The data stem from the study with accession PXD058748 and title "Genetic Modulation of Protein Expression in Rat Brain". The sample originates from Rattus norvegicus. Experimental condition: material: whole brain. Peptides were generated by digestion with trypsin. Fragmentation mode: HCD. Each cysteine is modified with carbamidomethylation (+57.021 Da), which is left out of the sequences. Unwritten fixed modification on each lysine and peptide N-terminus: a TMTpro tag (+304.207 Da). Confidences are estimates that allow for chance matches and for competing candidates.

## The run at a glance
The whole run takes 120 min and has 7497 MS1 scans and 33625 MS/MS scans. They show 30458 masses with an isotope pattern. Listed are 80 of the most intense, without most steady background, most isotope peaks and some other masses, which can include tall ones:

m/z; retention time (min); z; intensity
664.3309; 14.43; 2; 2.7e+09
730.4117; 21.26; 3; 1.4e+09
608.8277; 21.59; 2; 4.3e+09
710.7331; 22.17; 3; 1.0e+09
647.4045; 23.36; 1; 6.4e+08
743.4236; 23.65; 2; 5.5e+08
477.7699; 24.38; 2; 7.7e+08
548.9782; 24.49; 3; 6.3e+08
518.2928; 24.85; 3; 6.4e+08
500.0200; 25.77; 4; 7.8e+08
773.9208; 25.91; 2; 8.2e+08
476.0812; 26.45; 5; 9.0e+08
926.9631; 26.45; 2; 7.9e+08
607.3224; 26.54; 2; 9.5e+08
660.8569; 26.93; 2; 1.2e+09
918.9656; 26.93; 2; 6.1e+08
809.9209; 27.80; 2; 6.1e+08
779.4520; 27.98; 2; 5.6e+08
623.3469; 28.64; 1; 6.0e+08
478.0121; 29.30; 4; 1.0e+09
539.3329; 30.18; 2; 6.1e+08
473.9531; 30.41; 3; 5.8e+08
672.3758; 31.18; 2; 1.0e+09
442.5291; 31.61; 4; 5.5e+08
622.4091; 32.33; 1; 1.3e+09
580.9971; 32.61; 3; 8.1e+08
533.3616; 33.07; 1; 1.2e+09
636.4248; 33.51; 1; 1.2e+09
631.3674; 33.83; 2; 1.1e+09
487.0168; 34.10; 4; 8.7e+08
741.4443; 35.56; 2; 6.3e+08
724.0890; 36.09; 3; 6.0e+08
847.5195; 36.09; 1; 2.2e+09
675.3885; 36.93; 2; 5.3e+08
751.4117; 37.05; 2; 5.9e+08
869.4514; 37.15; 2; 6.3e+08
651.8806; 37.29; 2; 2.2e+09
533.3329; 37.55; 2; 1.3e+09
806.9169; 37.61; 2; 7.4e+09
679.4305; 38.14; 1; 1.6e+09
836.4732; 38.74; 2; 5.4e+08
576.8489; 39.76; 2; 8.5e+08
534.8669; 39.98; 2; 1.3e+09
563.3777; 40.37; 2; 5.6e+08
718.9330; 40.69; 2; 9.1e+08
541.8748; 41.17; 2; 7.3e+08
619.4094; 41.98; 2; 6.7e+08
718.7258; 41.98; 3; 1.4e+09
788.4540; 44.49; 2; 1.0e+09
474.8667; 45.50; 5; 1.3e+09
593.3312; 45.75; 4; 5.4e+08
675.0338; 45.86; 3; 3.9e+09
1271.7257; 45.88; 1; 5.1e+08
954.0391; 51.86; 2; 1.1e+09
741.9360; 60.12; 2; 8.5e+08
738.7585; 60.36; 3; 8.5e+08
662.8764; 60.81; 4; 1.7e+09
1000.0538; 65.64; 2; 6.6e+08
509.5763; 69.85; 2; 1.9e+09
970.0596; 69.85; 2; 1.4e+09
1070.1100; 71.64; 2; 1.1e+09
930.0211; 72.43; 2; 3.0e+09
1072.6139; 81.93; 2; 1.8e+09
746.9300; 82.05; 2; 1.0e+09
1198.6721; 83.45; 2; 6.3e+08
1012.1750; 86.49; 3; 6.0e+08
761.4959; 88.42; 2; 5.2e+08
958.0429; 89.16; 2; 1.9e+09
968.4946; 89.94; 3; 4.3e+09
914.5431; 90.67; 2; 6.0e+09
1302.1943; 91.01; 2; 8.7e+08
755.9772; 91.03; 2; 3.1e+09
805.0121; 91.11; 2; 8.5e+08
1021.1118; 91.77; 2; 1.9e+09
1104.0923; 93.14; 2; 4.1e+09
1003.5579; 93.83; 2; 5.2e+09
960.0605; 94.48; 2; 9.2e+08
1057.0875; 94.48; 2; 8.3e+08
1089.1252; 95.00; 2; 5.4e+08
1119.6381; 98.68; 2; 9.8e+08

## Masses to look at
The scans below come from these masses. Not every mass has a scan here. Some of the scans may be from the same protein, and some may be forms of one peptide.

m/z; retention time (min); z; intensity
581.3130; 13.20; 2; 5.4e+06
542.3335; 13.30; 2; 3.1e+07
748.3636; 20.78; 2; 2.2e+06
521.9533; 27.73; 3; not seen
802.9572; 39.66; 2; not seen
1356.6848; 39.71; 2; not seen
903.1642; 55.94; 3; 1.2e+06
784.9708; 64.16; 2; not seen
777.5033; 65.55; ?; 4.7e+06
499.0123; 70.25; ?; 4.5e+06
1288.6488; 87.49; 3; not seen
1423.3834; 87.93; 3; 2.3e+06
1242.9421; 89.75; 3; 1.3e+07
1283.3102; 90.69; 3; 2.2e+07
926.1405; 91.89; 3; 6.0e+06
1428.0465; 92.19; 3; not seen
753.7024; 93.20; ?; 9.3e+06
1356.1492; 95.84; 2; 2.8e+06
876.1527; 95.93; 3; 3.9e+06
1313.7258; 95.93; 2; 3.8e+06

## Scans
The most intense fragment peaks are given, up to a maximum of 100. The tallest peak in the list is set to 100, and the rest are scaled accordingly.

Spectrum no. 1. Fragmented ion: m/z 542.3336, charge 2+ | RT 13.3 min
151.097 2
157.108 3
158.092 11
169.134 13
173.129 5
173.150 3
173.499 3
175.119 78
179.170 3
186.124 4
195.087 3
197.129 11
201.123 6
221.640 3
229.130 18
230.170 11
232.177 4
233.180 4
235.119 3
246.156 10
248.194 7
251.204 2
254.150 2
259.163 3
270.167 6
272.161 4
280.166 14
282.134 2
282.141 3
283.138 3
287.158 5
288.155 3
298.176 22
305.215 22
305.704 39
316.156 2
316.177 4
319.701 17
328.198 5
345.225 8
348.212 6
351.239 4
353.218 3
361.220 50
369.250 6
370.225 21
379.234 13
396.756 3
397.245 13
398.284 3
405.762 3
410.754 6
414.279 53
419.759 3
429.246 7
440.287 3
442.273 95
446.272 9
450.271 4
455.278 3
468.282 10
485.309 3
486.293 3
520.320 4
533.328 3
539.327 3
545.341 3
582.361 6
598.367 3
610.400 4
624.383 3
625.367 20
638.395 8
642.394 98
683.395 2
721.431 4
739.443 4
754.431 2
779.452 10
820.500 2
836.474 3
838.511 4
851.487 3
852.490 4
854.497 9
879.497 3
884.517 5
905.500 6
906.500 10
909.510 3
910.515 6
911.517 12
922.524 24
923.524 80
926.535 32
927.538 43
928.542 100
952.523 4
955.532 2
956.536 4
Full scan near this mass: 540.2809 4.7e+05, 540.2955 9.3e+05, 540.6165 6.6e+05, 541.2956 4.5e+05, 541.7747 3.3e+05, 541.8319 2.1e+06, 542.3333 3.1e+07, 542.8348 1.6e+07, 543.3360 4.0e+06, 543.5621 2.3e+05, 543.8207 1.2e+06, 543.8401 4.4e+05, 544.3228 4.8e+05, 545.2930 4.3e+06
Leading candidate: HPVTVAR
Est. probability: 0.95
Runners-up: none
Peak assignments: 157.108: y1-H2O, 158.092: y1-NH3, 169.134: internal-PV-CO, 173.129: internal-VT-CO, 175.119: y1, 197.129: internal-PV, 201.123: internal-VT, 229.130: y2-NH3, 246.156: y2, 254.150: internal-TVA-H2O, 272.161: internal-TVA, 280.166: internal-PVT-H2O, 298.176: internal-PVT, 305.215: intact tag, 328.198: y3-NH3, 345.225: y3, 361.220: b4-H2O 2+, 370.225: b4 2+, 397.245: internal-PVTV, 410.754: b5-H2O 2+, 414.279: a1, 419.759: b5 2+, 429.246: y4-NH3, 442.273: b1, 446.272: y4, 455.278: b6 2+, 468.282: internal-PVTVA, 533.328: parent-H2O 2+, 539.327: b2, 545.341: y5, 610.400: a3, 624.383: y6-H2O, 625.367: y6-NH3, 638.395: b3, 642.394: y6, 721.431: b4-H2O, 739.443: b4, 820.500: b5-H2O, 838.511: b5

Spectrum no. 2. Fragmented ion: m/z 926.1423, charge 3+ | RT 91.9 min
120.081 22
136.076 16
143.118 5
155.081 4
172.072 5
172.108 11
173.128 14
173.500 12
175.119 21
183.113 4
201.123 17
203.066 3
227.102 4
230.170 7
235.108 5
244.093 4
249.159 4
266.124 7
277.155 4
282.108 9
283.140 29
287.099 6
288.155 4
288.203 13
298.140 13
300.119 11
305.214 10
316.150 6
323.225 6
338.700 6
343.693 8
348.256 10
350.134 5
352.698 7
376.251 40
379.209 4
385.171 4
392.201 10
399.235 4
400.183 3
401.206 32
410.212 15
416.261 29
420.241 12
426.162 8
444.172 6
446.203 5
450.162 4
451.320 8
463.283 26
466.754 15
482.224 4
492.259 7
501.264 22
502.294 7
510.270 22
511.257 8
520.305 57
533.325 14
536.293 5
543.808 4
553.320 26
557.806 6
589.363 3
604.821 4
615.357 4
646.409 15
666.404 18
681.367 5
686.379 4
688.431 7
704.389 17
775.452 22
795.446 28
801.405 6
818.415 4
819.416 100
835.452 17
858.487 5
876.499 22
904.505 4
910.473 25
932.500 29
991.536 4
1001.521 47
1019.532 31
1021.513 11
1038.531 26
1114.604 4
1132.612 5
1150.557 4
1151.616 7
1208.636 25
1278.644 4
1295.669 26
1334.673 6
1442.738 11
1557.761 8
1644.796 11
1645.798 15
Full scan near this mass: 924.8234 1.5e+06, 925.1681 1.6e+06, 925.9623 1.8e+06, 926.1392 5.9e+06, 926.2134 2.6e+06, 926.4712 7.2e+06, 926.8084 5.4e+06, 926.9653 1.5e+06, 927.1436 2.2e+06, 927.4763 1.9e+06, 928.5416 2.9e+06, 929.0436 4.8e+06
Leading candidate: ASGPSDLSISDFSGIQDELHQLR
Est. probability: 0.99
Runners-up: none
Peak assignments: 120.081: Imm-F, 155.081: internal-GP, 173.128: internal-LS-CO, 175.119: y1, 183.113: internal-LS-H2O, 201.123: internal-LS, 203.066: internal-SD, 235.108: internal-FS, 244.093: internal-QD, 266.124: internal-HQ, 282.108: internal-PSD-H2O, 288.155: internal-SIS, 288.203: y2, 298.140: internal-SDL-H2O, 300.119: internal-PSD, 305.214: intact tag, 316.150: internal-SDL, 348.256: a1, 350.134: internal-SDF, 376.251: b1, 379.209: internal-LHQ, 399.235: y3-NH3, 416.261: y3, 463.283: b2, 502.294: b3-H2O, 511.257: y8-NH3 2+, 520.305: b3, 536.293: y4-NH3, 553.320: y4, 604.821: y10 2+, 666.404: y5, 686.379: b5-H2O, 704.389: b5, 795.446: y6, 801.405: b6-H2O, 819.416: b6, 904.505: a7, 910.473: y7, 932.500: b7, 991.536: a8, 1001.521: b8-H2O, 1019.532: b8, 1021.513: y8-NH3, 1038.531: y8, 1114.604: b9-H2O, 1132.612: b9, 1151.616: y9, 1208.636: y10, 1278.644: y11-NH3, 1295.669: y11, 1334.673: b11, 1442.738: y12, 1557.761: y13, 1644.796: y14, 1645.798: y14 isotope

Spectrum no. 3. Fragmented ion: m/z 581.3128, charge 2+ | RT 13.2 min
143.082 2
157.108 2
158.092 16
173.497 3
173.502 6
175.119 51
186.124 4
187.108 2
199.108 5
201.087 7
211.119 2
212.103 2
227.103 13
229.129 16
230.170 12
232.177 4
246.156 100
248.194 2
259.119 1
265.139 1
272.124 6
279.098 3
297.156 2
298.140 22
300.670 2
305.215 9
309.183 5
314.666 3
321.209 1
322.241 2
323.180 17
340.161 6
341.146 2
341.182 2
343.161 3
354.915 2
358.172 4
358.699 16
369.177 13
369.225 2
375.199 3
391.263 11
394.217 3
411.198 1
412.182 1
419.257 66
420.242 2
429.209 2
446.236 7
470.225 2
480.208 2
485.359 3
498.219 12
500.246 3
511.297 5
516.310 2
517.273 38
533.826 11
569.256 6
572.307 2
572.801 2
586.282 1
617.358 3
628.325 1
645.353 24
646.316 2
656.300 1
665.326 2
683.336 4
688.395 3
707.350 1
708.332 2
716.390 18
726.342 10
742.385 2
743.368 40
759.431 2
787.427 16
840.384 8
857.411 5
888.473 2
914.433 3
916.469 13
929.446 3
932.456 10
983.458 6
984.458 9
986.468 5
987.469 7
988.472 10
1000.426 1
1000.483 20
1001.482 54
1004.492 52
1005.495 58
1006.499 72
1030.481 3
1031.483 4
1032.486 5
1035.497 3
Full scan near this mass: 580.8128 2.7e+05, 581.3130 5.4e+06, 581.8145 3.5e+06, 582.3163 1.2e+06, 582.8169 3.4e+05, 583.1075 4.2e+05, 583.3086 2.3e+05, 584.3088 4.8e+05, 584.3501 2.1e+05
Leading candidate: NPEAAEAR
Est. probability: 0.99
Runners-up: none
Peak assignments: 143.082: internal-AA, 157.108: y1-H2O, 158.092: y1-NH3, 175.119: y1, 199.108: internal-PE-CO, 201.087: internal-EA, 227.103: internal-PE, 229.129: y2-NH3, 246.156: y2, 272.124: internal-EAA, 298.140: internal-PEA, 305.215: intact tag, 343.161: internal-AAEA, 358.172: y3-NH3, 369.177: internal-PEAA, 375.199: y3, 391.263: a1, 419.257: b1, 429.209: y4-NH3, 446.236: y4, 498.219: internal-PEAAE, 500.246: y5-NH3, 516.310: b2, 517.273: y5, 569.256: internal-PEAAEA, 572.307: parent-H2O 2+, 572.801: parent-NH3 2+, 617.358: a3, 628.325: b3-NH3, 645.353: b3, 646.316: y6, 688.395: a4, 716.390: b4, 726.342: y7-NH3, 743.368: y7, 759.431: a5, 787.427: b5, 888.473: a6, 916.469: b6

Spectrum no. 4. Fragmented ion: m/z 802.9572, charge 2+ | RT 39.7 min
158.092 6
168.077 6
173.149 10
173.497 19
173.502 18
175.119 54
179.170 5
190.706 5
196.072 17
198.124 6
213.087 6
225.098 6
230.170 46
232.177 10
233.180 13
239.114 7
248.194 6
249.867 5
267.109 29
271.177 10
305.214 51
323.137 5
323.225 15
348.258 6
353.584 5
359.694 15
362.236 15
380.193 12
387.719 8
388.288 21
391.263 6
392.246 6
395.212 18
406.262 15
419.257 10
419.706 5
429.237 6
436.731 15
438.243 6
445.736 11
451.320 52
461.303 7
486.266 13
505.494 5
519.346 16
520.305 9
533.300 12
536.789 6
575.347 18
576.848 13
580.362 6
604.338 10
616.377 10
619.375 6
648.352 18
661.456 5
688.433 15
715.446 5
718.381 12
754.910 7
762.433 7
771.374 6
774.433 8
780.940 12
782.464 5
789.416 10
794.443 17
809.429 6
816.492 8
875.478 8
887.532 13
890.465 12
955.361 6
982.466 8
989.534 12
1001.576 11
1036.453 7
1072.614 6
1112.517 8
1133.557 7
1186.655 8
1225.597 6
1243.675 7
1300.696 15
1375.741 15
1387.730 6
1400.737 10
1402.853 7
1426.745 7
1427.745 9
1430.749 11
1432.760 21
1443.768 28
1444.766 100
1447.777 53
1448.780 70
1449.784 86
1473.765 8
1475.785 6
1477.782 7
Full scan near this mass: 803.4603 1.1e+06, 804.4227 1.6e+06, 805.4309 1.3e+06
Leading candidate: GGNANATVTQVLR
Est. probability: 0.99
Runners-up: none
Peak assignments: 158.092: y1-NH3, 175.119: y1, 271.177: y2-NH3, 305.214: intact tag, 362.236: b1, 391.263: a2, 419.257: b2, 533.300: b3, 604.338: b4, 616.377: y5, 715.446: y6, 718.381: b5, 789.416: b6, 794.443: parent-NH3 2+, 816.492: y7, 887.532: y8, 890.465: b7, 989.534: b8, 1001.576: y9, 1072.614: y10, 1186.655: y11, 1243.675: y12

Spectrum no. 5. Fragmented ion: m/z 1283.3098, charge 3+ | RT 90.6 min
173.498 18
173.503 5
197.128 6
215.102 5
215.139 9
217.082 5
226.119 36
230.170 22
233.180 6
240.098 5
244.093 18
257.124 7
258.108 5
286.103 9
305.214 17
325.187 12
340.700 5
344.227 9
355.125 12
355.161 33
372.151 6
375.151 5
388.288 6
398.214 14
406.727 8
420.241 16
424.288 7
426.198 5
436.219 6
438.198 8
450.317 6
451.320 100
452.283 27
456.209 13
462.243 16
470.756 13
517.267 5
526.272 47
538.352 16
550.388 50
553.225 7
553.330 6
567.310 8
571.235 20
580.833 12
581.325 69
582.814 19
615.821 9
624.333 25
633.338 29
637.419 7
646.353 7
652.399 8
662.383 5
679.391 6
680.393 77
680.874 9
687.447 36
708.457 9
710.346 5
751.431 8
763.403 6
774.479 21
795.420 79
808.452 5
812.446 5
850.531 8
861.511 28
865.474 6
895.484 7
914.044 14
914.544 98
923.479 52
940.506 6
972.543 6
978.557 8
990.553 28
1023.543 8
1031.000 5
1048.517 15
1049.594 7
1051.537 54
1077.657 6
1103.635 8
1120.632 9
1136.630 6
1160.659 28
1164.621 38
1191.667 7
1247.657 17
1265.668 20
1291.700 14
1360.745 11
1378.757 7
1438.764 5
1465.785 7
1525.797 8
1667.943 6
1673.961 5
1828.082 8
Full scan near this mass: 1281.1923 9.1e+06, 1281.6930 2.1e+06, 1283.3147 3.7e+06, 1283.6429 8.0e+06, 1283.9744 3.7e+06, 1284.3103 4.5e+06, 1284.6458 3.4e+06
Leading candidate: FEVDQQLTLSSEAPQETDSFMGIESSHVK
Est. probability: 0.99
Runners-up: none
Peak assignments: 197.128: internal-LT-H2O, 215.102: internal-VD, 215.139: internal-LT, 217.082: internal-SE, 226.119: internal-PQ, 240.098: internal-QE-H2O, 244.093: internal-DQ, 257.124: internal-QQ, 258.108: internal-QE, 305.214: intact tag, 344.227: y3 2+, 355.161: internal-PQE, 372.151: internal-DQQ, 375.151: internal-SSEA, 424.288: a1, 426.198: internal-EAPQ, 451.320: y1, 452.283: b1, 456.209: internal-PQET, 550.388: y2, 553.330: a2, 571.235: internal-PQETD, 580.833: y8 2+, 581.325: b2, 646.353: y9 2+, 652.399: a3, 662.383: b3-H2O, 680.393: b3, 687.447: y3, 763.403: y11 2+, 774.479: y4, 795.420: b4, 861.511: y5, 895.484: a5, 923.479: b5, 972.543: y6-H2O, 990.553: y6, 1023.543: a6, 1048.517: y16 2+, 1051.537: b6, 1103.635: y7, 1136.630: a7, 1160.659: y8, 1164.621: b7, 1247.657: b8-H2O, 1265.668: b8, 1291.700: y9, 1360.745: b9-H2O, 1378.757: b9, 1438.764: y10, 1465.785: b10, 1525.797: y11

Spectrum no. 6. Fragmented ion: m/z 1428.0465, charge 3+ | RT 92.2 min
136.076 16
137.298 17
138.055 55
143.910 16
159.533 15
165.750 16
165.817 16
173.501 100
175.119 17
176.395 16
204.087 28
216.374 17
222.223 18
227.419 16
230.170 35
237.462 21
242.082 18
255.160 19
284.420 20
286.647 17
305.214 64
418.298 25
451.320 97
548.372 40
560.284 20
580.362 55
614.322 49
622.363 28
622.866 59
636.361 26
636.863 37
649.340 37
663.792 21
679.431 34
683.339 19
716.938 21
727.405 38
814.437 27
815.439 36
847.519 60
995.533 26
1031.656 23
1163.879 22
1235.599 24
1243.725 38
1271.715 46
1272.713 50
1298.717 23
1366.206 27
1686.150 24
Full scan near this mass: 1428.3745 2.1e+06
Leading candidate: GHDLSPLASDILTNTSGTM(+15.99)DEGDDYLPPTTPAVEK
Est. probability: 0.90
Runners-up: none
Peak assignments: 136.076: Imm-Y, 305.214: intact tag, 451.320: y1, 580.362: y2, 614.322: b3, 622.363: y9 2+, 649.340: b10 2+, 679.431: y3, 727.405: b4, 814.437: b5, 847.519: y5, 1243.725: y9

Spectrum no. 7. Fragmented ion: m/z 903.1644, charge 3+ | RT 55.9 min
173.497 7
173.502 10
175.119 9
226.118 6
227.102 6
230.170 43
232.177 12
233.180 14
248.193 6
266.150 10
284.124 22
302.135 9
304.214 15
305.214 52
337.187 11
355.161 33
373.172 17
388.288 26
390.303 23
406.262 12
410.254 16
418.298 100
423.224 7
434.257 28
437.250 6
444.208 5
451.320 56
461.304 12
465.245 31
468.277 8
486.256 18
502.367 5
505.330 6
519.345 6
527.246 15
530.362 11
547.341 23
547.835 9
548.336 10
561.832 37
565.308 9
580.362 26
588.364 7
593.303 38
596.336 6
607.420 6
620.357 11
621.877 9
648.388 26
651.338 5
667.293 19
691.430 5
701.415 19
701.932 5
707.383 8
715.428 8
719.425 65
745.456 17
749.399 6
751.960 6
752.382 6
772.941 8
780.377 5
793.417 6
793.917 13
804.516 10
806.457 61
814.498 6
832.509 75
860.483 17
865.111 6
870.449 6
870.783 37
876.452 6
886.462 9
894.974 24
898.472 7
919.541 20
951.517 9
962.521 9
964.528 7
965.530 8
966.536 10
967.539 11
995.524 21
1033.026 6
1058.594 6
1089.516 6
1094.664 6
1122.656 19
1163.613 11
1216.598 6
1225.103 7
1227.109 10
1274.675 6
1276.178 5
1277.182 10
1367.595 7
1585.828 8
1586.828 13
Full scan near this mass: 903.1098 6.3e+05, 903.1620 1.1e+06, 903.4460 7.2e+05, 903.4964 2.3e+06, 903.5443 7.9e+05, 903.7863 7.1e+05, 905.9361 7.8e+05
Leading candidate: CQPKPPIDEDLPEEK
Est. probability: 0.99
Runners-up: none
Peak assignments: 305.214: intact tag, 423.224: internal-PPID, 437.250: a1, 451.320: y1, 465.245: b1, 561.832: b4 2+, 565.308: a2, 580.362: y2, 593.303: b2, 667.293: internal-PPIDED, 715.428: b7 2+, 772.941: b8 2+, 793.417: y11 2+, 806.457: y4, 886.462: b10-NH3 2+, 894.974: b10 2+, 919.541: y5, 951.517: b11 2+, 1094.664: a4, 1122.656: b4, 1163.613: y7, 1585.828: y11, 1586.828: y11 isotope

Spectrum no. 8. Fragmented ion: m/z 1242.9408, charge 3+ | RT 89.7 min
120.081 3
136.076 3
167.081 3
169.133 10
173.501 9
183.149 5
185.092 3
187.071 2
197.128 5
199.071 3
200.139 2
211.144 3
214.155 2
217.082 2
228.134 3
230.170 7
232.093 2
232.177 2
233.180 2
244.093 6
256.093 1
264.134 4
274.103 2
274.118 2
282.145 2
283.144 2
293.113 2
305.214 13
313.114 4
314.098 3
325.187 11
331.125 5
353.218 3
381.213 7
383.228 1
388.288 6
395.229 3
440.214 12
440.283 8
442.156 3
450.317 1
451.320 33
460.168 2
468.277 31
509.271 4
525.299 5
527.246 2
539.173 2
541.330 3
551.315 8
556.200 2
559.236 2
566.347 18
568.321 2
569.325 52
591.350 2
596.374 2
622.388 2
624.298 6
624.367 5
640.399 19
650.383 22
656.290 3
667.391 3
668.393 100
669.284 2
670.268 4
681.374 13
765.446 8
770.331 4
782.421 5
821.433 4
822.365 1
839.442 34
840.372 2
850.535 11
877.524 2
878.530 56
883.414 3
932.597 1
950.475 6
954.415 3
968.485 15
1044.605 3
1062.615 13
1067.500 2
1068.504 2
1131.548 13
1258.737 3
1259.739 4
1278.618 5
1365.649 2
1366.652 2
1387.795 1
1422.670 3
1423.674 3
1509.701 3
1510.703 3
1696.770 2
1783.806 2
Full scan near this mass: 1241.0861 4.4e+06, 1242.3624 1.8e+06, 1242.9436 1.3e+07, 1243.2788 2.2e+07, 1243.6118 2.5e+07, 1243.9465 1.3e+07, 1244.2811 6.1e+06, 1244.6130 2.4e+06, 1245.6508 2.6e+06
Leading candidate: YTVPLPSPVQDSENLSGESGSFYEGTDDK
Est. probability: 0.99
Runners-up: none
Peak assignments: 120.081: Imm-F, 136.076: Imm-Y, 167.081: internal-PS-H2O, 169.133: internal-VP-CO, 183.149: internal-PL-CO, 185.092: internal-PS, 187.071: internal-GE, 197.128: internal-VP, 199.071: internal-SE-H2O, 200.139: internal-VQ-CO, 211.144: internal-PL, 217.082: internal-SE, 228.134: internal-VQ, 232.093: internal-SGS, 244.093: internal-QD, 256.093: internal-SGE-H2O, 264.134: internal-PSP-H2O, 274.103: internal-SGE, 282.145: internal-PSP, 293.113: internal-YE, 305.214: intact tag, 313.114: internal-QDS-H2O, 325.187: internal-PVQ, 331.125: internal-QDS, 381.213: internal-PSPV, 395.229: internal-PLPS, 440.214: internal-PVQD, 440.283: a1, 451.320: y1, 460.168: internal-QDSE, 468.277: b1, 509.271: internal-PSPVQ, 527.246: internal-PVQDS, 541.330: a2, 551.315: b2-H2O, 566.347: y2, 569.325: b2, 591.350: internal-PLPSPV, 624.298: internal-PSPVQD, 640.399: a3, 650.383: b3-H2O, 656.290: internal-PVQDSE, 668.393: b3, 681.374: y3, 765.446: b4, 782.421: y4, 821.433: y5-H2O, 839.442: y5, 850.535: a5, 878.530: b5, 950.475: y6-H2O, 968.485: y6, 1044.605: b7-H2O, 1062.615: b7, 1131.548: y7, 1258.737: b9, 1259.739: b9 isotope, 1278.618: y8, 1365.649: y9, 1366.652: y9 isotope, 1422.670: y10, 1423.674: y10 isotope, 1509.701: y11, 1510.703: y11 isotope

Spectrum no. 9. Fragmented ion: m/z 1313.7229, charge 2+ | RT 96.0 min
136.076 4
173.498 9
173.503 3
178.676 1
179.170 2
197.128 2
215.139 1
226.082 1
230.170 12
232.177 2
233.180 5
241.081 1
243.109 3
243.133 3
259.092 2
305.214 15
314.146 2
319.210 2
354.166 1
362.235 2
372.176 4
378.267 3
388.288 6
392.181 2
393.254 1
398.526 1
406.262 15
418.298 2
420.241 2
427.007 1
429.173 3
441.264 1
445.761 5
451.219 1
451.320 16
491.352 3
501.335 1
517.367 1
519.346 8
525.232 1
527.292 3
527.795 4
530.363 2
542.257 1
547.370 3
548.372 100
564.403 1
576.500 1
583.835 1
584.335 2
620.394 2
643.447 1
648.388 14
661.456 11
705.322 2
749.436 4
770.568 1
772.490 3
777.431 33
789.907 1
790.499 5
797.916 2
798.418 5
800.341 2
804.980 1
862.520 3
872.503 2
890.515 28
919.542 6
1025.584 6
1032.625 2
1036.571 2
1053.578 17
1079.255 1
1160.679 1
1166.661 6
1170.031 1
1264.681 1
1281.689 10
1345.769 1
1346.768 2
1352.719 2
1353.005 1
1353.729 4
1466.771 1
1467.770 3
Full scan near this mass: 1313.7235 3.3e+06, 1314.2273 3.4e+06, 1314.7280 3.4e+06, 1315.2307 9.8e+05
Leading candidate: TLEELYLDANQIEELPK
Est. probability: 0.99
Runners-up: none
Peak assignments: 136.076: Imm-Y, 215.139: internal-LE-CO, 241.081: internal-EE-H2O, 243.109: internal-NQ, 243.133: internal-LE, 259.092: internal-EE, 305.214: intact tag, 314.146: internal-ANQ, 354.166: internal-LEE-H2O, 372.176: internal-LEE, 378.267: a1, 392.181: internal-YLD, 406.262: b1, 429.173: internal-DANQ, 451.320: y1, 491.352: a2, 501.335: b2-H2O, 519.346: b2, 530.363: y2-H2O, 548.372: y2, 620.394: a3, 643.447: y3-H2O, 648.388: b3, 661.456: y3, 749.436: a4, 772.490: y4-H2O, 777.431: b4, 790.499: y4, 862.520: a5, 872.503: b5-H2O, 890.515: b5, 919.542: y5, 1025.584: a6, 1032.625: y6, 1053.578: b6, 1160.679: y7, 1166.661: b7, 1281.689: b8, 1345.769: y9, 1346.768: y9 isotope, 1352.719: b9, 1353.729: b9 isotope, 1466.771: b10

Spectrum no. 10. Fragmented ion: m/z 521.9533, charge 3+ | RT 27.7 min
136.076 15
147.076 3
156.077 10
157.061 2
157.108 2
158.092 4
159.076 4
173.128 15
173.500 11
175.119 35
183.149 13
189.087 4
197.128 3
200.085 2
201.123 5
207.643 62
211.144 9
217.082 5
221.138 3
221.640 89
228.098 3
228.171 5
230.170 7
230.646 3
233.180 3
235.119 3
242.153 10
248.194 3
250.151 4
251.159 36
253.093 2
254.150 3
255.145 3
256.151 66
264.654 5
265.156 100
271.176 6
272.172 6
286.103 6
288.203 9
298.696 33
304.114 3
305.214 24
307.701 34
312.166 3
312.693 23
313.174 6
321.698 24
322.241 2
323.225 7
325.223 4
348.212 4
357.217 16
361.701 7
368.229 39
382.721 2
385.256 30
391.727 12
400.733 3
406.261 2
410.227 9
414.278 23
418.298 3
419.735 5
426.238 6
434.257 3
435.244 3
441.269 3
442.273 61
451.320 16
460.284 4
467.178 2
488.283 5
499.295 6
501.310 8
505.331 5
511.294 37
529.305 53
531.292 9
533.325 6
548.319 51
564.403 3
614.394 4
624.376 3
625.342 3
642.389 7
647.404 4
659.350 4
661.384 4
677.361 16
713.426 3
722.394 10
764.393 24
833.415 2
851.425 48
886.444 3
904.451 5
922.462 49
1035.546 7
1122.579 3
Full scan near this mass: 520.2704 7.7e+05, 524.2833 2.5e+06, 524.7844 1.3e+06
Leading candidate: HSLASSEYPIR
Est. probability: 0.99
Runners-up: none
Peak assignments: 136.076: Imm-Y, 157.108: y1-H2O, 158.092: y1-NH3, 159.076: internal-AS, 173.128: internal-SL-CO, 175.119: y1, 183.149: internal-PI-CO, 189.087: internal-SE-CO, 201.123: internal-SL, 211.144: internal-PI, 217.082: internal-SE, 221.640: b1 2+, 256.151: b2-H2O 2+, 265.156: b2 2+, 271.176: y2-NH3, 286.103: internal-SSE-H2O, 288.203: y2, 304.114: internal-SSE, 305.214: intact tag, 312.693: b3-H2O 2+, 321.698: b3 2+, 348.212: b4-H2O 2+, 357.217: b4 2+, 368.229: y3-NH3, 385.256: y3, 391.727: b5-H2O 2+, 400.733: b5 2+, 414.278: a1, 435.244: b6-H2O 2+, 442.273: b1, 467.178: internal-SSEY, 501.310: a2, 511.294: b2-H2O, 529.305: b2, 531.292: y4-NH3, 548.319: y4, 614.394: a3, 624.376: b3-H2O, 642.389: b3, 659.350: y5-H2O, 677.361: y5, 713.426: b4, 764.393: y6, 833.415: y7-H2O, 851.425: y7, 904.451: y8-H2O, 922.462: y8, 1035.546: y9, 1122.579: y10

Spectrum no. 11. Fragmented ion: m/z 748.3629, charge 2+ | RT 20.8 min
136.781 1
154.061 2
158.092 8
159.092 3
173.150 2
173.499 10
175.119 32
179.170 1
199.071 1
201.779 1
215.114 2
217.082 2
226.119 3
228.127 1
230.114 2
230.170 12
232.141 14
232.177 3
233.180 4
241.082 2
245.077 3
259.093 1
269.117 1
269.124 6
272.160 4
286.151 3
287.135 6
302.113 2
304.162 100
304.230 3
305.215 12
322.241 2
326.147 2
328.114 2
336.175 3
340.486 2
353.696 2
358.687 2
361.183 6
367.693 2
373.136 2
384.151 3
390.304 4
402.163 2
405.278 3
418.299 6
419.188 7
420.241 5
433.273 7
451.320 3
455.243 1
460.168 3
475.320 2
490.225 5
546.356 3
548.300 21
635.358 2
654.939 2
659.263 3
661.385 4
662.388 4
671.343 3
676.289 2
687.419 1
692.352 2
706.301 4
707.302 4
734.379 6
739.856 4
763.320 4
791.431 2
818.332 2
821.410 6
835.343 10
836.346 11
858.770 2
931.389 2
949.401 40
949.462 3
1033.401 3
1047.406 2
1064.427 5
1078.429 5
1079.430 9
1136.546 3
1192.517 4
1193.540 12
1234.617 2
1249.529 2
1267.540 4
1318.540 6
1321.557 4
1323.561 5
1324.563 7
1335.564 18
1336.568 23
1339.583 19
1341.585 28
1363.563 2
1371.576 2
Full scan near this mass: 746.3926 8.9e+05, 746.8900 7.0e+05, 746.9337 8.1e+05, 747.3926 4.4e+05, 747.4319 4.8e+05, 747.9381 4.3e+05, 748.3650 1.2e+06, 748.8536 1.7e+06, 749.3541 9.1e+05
Leading candidate: LGADESEEEGR
Est. probability: 0.99
Runners-up: none
Peak assignments: 158.092: y1-NH3, 175.119: y1, 215.114: y2-NH3, 232.141: y2, 305.215: intact tag, 361.183: y3, 390.304: a1, 418.299: b1, 475.320: b2, 490.225: y4, 546.356: b3, 661.385: b4, 706.301: y6, 739.856: parent-NH3 2+, 835.343: y7, 1078.429: y10

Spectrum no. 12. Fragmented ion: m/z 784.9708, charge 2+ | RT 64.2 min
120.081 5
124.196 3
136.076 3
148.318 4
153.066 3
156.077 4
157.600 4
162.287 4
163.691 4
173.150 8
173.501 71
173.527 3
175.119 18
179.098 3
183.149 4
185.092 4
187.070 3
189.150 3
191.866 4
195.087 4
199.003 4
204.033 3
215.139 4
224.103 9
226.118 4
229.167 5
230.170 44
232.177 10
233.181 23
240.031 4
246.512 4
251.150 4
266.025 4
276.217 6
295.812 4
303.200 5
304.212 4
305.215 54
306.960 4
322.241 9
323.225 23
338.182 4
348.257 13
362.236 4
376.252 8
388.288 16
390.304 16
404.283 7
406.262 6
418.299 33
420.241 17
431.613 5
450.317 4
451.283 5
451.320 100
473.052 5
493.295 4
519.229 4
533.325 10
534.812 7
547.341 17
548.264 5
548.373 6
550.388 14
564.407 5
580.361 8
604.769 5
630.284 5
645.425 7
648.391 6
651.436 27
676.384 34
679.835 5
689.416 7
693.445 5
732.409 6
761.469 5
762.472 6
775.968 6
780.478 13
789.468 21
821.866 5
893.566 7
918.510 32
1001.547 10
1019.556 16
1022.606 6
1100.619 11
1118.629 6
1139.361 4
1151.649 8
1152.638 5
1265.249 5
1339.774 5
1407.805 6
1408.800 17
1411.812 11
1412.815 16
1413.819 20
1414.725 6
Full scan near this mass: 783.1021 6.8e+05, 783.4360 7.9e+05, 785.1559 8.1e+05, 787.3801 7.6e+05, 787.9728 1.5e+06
Leading candidate: LEEIETVK
Est. probability: 0.99
Runners-up: none
Peak assignments: 305.215: intact tag, 390.304: a1, 418.299: b1, 451.320: y1, 547.341: b2, 550.388: y2, 648.391: a3, 651.436: y3, 676.384: b3, 761.469: a4, 762.472: y4-H2O, 775.968: parent-H2O 2+, 780.478: y4, 789.468: b4, 893.566: y5, 918.510: b5, 1001.547: b6-H2O, 1019.556: b6, 1022.606: y6, 1100.619: b7-H2O, 1118.629: b7, 1151.649: y7

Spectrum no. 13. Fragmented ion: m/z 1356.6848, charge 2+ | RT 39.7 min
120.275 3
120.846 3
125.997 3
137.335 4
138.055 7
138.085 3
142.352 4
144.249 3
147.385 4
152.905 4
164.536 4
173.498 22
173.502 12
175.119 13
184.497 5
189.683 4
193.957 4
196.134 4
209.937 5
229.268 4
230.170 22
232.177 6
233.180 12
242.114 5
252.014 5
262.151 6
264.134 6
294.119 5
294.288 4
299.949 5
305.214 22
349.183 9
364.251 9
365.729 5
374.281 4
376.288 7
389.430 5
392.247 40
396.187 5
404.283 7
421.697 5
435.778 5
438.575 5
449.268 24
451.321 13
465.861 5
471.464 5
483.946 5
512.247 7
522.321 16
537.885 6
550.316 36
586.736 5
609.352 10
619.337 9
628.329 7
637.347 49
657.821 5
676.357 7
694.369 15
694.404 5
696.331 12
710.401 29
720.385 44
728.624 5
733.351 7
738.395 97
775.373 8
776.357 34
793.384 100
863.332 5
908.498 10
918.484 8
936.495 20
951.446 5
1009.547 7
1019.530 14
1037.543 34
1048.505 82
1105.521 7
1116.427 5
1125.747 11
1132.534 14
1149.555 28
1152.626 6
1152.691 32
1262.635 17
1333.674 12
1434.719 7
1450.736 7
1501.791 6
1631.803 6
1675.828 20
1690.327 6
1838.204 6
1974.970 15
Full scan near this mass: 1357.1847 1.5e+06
Leading candidate: SGTSTPTTPGSTAITPGTPPSYSSR
Est. probability: 0.99
Runners-up: none
Peak assignments: 175.119: y1, 242.114: internal-PGS, 262.151: y2, 305.214: intact tag, 349.183: y3, 364.251: a1, 392.247: b1, 449.268: b2, 512.247: y4, 522.321: a3, 550.316: b3, 609.352: a4, 619.337: b4-H2O, 637.347: b4, 696.331: y6, 710.401: a5, 720.385: b5-H2O, 738.395: b5, 775.373: y7-H2O, 776.357: y7-NH3, 793.384: y7, 908.498: a7, 918.484: b7-H2O, 936.495: b7, 951.446: y9, 1009.547: a8, 1019.530: b8-H2O, 1037.543: b8, 1048.505: y10, 1149.555: y11, 1262.635: y12, 1333.674: y13, 1434.719: y14, 1450.736: b13, 1675.828: y17, 1974.970: y20

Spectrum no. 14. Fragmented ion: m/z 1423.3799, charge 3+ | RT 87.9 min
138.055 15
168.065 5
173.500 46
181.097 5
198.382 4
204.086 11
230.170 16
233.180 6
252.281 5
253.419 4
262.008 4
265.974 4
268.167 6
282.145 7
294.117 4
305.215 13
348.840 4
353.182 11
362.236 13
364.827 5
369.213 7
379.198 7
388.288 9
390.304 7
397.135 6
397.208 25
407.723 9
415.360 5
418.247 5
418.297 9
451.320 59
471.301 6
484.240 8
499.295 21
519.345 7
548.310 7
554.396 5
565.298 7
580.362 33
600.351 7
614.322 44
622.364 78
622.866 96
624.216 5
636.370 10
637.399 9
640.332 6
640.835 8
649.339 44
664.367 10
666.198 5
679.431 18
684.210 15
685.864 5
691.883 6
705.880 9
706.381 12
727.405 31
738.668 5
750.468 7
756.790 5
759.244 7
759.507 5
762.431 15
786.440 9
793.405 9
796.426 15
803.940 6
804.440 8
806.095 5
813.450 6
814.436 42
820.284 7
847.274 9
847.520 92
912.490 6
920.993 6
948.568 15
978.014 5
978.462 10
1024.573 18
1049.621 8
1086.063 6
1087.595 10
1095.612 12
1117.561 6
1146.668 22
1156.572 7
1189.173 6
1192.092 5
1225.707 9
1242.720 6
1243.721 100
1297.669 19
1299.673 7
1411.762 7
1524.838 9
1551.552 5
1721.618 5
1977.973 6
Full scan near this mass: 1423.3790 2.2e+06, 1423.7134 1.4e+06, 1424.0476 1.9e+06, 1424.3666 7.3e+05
Leading candidate: GHDLSPLASDILTNTSGSM(+15.99)DEGDDYLPPTTPAVEK
Est. probability: 0.90
Runners-up: none
Peak assignments: 268.167: internal-PAV, 305.215: intact tag, 362.236: b1, 369.213: internal-SPLA, 397.208: internal-PPTT, 407.723: b5 2+, 451.320: y1, 471.301: a2, 484.240: internal-PLASD, 499.295: b2, 548.310: b8 2+, 565.298: internal-PPTTPA, 580.362: y2, 614.322: b3, 622.364: y9 2+, 622.866: y9 2+ isotope, 640.332: b10-H2O 2+, 640.835: b10-H2O 2+ isotope, 649.339: b10 2+, 679.431: y3, 705.880: b11 2+, 706.381: b11 2+ isotope, 727.405: b4, 750.468: y4, 786.440: a5, 796.426: b5-H2O, 803.940: b13-H2O 2+, 804.440: b13-H2O 2+ isotope, 814.436: b5, 847.520: y5, 948.568: y6, 1024.573: b7, 1049.621: y7, 1095.612: b8, 1146.668: y8, 1225.707: y9-H2O, 1243.721: y9, 1297.669: b10

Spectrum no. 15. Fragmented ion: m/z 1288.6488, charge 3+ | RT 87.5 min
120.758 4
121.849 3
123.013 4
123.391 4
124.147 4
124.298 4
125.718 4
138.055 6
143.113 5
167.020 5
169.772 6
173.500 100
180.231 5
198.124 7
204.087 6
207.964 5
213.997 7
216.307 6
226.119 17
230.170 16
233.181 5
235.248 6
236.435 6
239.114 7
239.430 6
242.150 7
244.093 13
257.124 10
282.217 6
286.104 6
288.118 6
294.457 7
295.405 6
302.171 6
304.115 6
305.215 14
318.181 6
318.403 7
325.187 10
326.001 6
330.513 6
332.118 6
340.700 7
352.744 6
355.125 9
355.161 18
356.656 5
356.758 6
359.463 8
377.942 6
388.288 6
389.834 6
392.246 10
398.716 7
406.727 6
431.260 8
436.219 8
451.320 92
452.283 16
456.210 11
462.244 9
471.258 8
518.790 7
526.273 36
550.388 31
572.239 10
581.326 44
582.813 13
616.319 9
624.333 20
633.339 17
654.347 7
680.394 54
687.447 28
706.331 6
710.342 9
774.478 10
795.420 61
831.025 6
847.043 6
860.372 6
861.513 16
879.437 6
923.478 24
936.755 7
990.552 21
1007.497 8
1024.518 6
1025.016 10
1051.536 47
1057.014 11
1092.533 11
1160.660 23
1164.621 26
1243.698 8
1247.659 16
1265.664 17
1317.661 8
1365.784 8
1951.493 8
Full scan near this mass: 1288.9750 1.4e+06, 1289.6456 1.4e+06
Against scan 5, the neutral mass is about 16.02 Da heavier. Recurring here: that scan's b8, y1, y2, y3, y4, y5, y6 and y8. Moved by the same mass, divided by the ion's charge: scan 5's y9 2+ to 654.347.
Leading candidate: FEVDQQLTLSSEAPQETDSFM(+15.99)GIESSHVK
Est. probability: 0.90
Runners-up: none
Peak assignments: 198.124: internal-PQ-CO, 226.119: internal-PQ, 242.150: internal-QL, 244.093: internal-DQ, 257.124: internal-QQ, 286.104: internal-SSE-H2O, 288.118: internal-SEA, 302.171: internal-TLS, 304.115: internal-SSE, 305.215: intact tag, 355.161: internal-PQE, 431.260: y5 2+, 451.320: y1, 452.283: b1, 456.210: internal-PQET, 471.258: internal-QQLT, 550.388: y2, 581.326: b2, 654.347: y9 2+, 680.394: b3, 687.447: y3, 774.478: y4, 795.420: b4, 861.513: y5, 879.437: y13 2+, 923.478: b5, 990.552: y6, 1051.536: b6, 1160.660: y8, 1164.621: b7, 1243.698: y9-CH4SO, 1247.659: b8-H2O, 1265.664: b8

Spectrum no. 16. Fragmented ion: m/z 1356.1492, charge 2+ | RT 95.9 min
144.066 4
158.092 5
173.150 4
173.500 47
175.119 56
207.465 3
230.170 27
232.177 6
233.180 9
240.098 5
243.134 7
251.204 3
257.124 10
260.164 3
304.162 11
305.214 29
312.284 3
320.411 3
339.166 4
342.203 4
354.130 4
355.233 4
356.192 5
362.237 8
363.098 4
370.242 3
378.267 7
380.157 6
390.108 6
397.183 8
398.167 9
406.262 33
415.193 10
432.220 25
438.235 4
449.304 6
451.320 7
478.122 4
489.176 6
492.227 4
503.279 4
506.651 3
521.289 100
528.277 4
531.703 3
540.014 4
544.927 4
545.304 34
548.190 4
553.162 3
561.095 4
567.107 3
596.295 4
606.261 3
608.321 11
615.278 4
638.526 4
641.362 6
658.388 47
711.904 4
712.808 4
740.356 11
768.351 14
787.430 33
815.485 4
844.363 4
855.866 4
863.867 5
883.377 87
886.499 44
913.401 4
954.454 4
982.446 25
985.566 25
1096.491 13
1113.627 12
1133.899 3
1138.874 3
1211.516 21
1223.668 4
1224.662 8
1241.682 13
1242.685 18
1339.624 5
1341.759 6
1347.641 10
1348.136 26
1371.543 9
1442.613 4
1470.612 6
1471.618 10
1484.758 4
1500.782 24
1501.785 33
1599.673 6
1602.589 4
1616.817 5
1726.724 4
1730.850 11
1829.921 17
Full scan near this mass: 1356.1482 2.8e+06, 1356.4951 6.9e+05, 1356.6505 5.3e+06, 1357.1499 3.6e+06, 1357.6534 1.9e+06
Leading candidate: TDSCDVNDCVQQVVELLQER
Est. probability: 0.99
Runners-up: none
Peak assignments: 158.092: y1-NH3, 175.119: y1, 243.134: internal-EL, 257.124: internal-QQ, 304.162: y2, 305.214: intact tag, 342.203: internal-VEL, 355.233: internal-LLQ, 356.192: internal-VQQ, 363.098: internal-DSC, 378.267: a1, 390.108: internal-NDC, 406.262: b1, 415.193: y3-NH3, 432.220: y3, 478.122: internal-DSCD, 489.176: internal-CDVN, 503.279: b2-H2O, 521.289: b2, 528.277: y4-NH3, 545.304: y4, 608.321: b3, 641.362: y5-NH3, 658.388: y5, 740.356: a4, 768.351: b4, 787.430: y6, 883.377: b5, 886.499: y7, 954.454: a6, 982.446: b6, 985.566: y8, 1096.491: b7, 1113.627: y9, 1211.516: b8, 1223.668: y10-H2O, 1224.662: y10-NH3, 1241.682: y10, 1242.685: y10 isotope, 1347.641: parent-NH3 2+, 1348.136: parent-NH3 2+ isotope, 1371.543: b9, 1442.613: a10, 1470.612: b10, 1471.618: b10 isotope, 1500.782: y12, 1501.785: y12 isotope, 1726.724: b12

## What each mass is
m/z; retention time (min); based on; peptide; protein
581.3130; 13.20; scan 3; NPEAAEAR; Vcan
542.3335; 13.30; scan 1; HPVTVAR; Vcan
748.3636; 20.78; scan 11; LGADESEEEGR; Nrdc
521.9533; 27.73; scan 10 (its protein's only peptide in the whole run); HSLASSEYPIR; Galk1 (rests on one peptide)
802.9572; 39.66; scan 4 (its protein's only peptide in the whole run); GGNANATVTQVLR; Rpf2 (rests on one peptide)
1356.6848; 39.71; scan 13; SGTSTPTTPGSTAITPGTPPSYSSR; Map2
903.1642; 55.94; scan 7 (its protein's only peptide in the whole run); CQPKPPIDEDLPEEK; Adora1 (rests on one peptide)
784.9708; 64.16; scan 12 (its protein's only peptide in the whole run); LEEIETVK; Znfx1 (rests on one peptide)
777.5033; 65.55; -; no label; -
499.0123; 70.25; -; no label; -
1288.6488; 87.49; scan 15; FEVDQQLTLSSEAPQETDSFM(+15.99)GIESSHVK; Map2
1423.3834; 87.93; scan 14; GHDLSPLASDILTNTSGSM(+15.99)DEGDDYLPPTTPAVEK; Map2
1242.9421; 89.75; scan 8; YTVPLPSPVQDSENLSGESGSFYEGTDDK; Map2
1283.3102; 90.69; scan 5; FEVDQQLTLSSEAPQETDSFMGIESSHVK; Map2
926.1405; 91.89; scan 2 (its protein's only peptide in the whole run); ASGPSDLSISDFSGIQDELHQLR; Ccdc136 (rests on one peptide)
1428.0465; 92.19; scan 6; GHDLSPLASDILTNTSGTM(+15.99)DEGDDYLPPTTPAVEK; a variant or close relative of Map2
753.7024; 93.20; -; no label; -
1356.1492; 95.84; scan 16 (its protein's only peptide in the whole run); TDSCDVNDCVQQVVELLQER; Papss1 (rests on one peptide)
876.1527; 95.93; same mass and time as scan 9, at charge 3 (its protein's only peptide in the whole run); TLEELYLDANQIEELPK; Lrrc7 (rests on one peptide)
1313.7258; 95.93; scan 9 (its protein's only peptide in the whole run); TLEELYLDANQIEELPK; Lrrc7 (rests on one peptide)

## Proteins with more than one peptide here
- Scans 1 and 3: 2 peptides of Versican core protein (Fragments) (Vcan, Q9ERB4). These scans cover residues 306-312 and 783-790 of its 2738 residues.
- Scans 5, 6, 8, 13, 14 and 15: 5 peptides of Microtubule-associated protein 2 (Map2, P15146) or of its close relatives.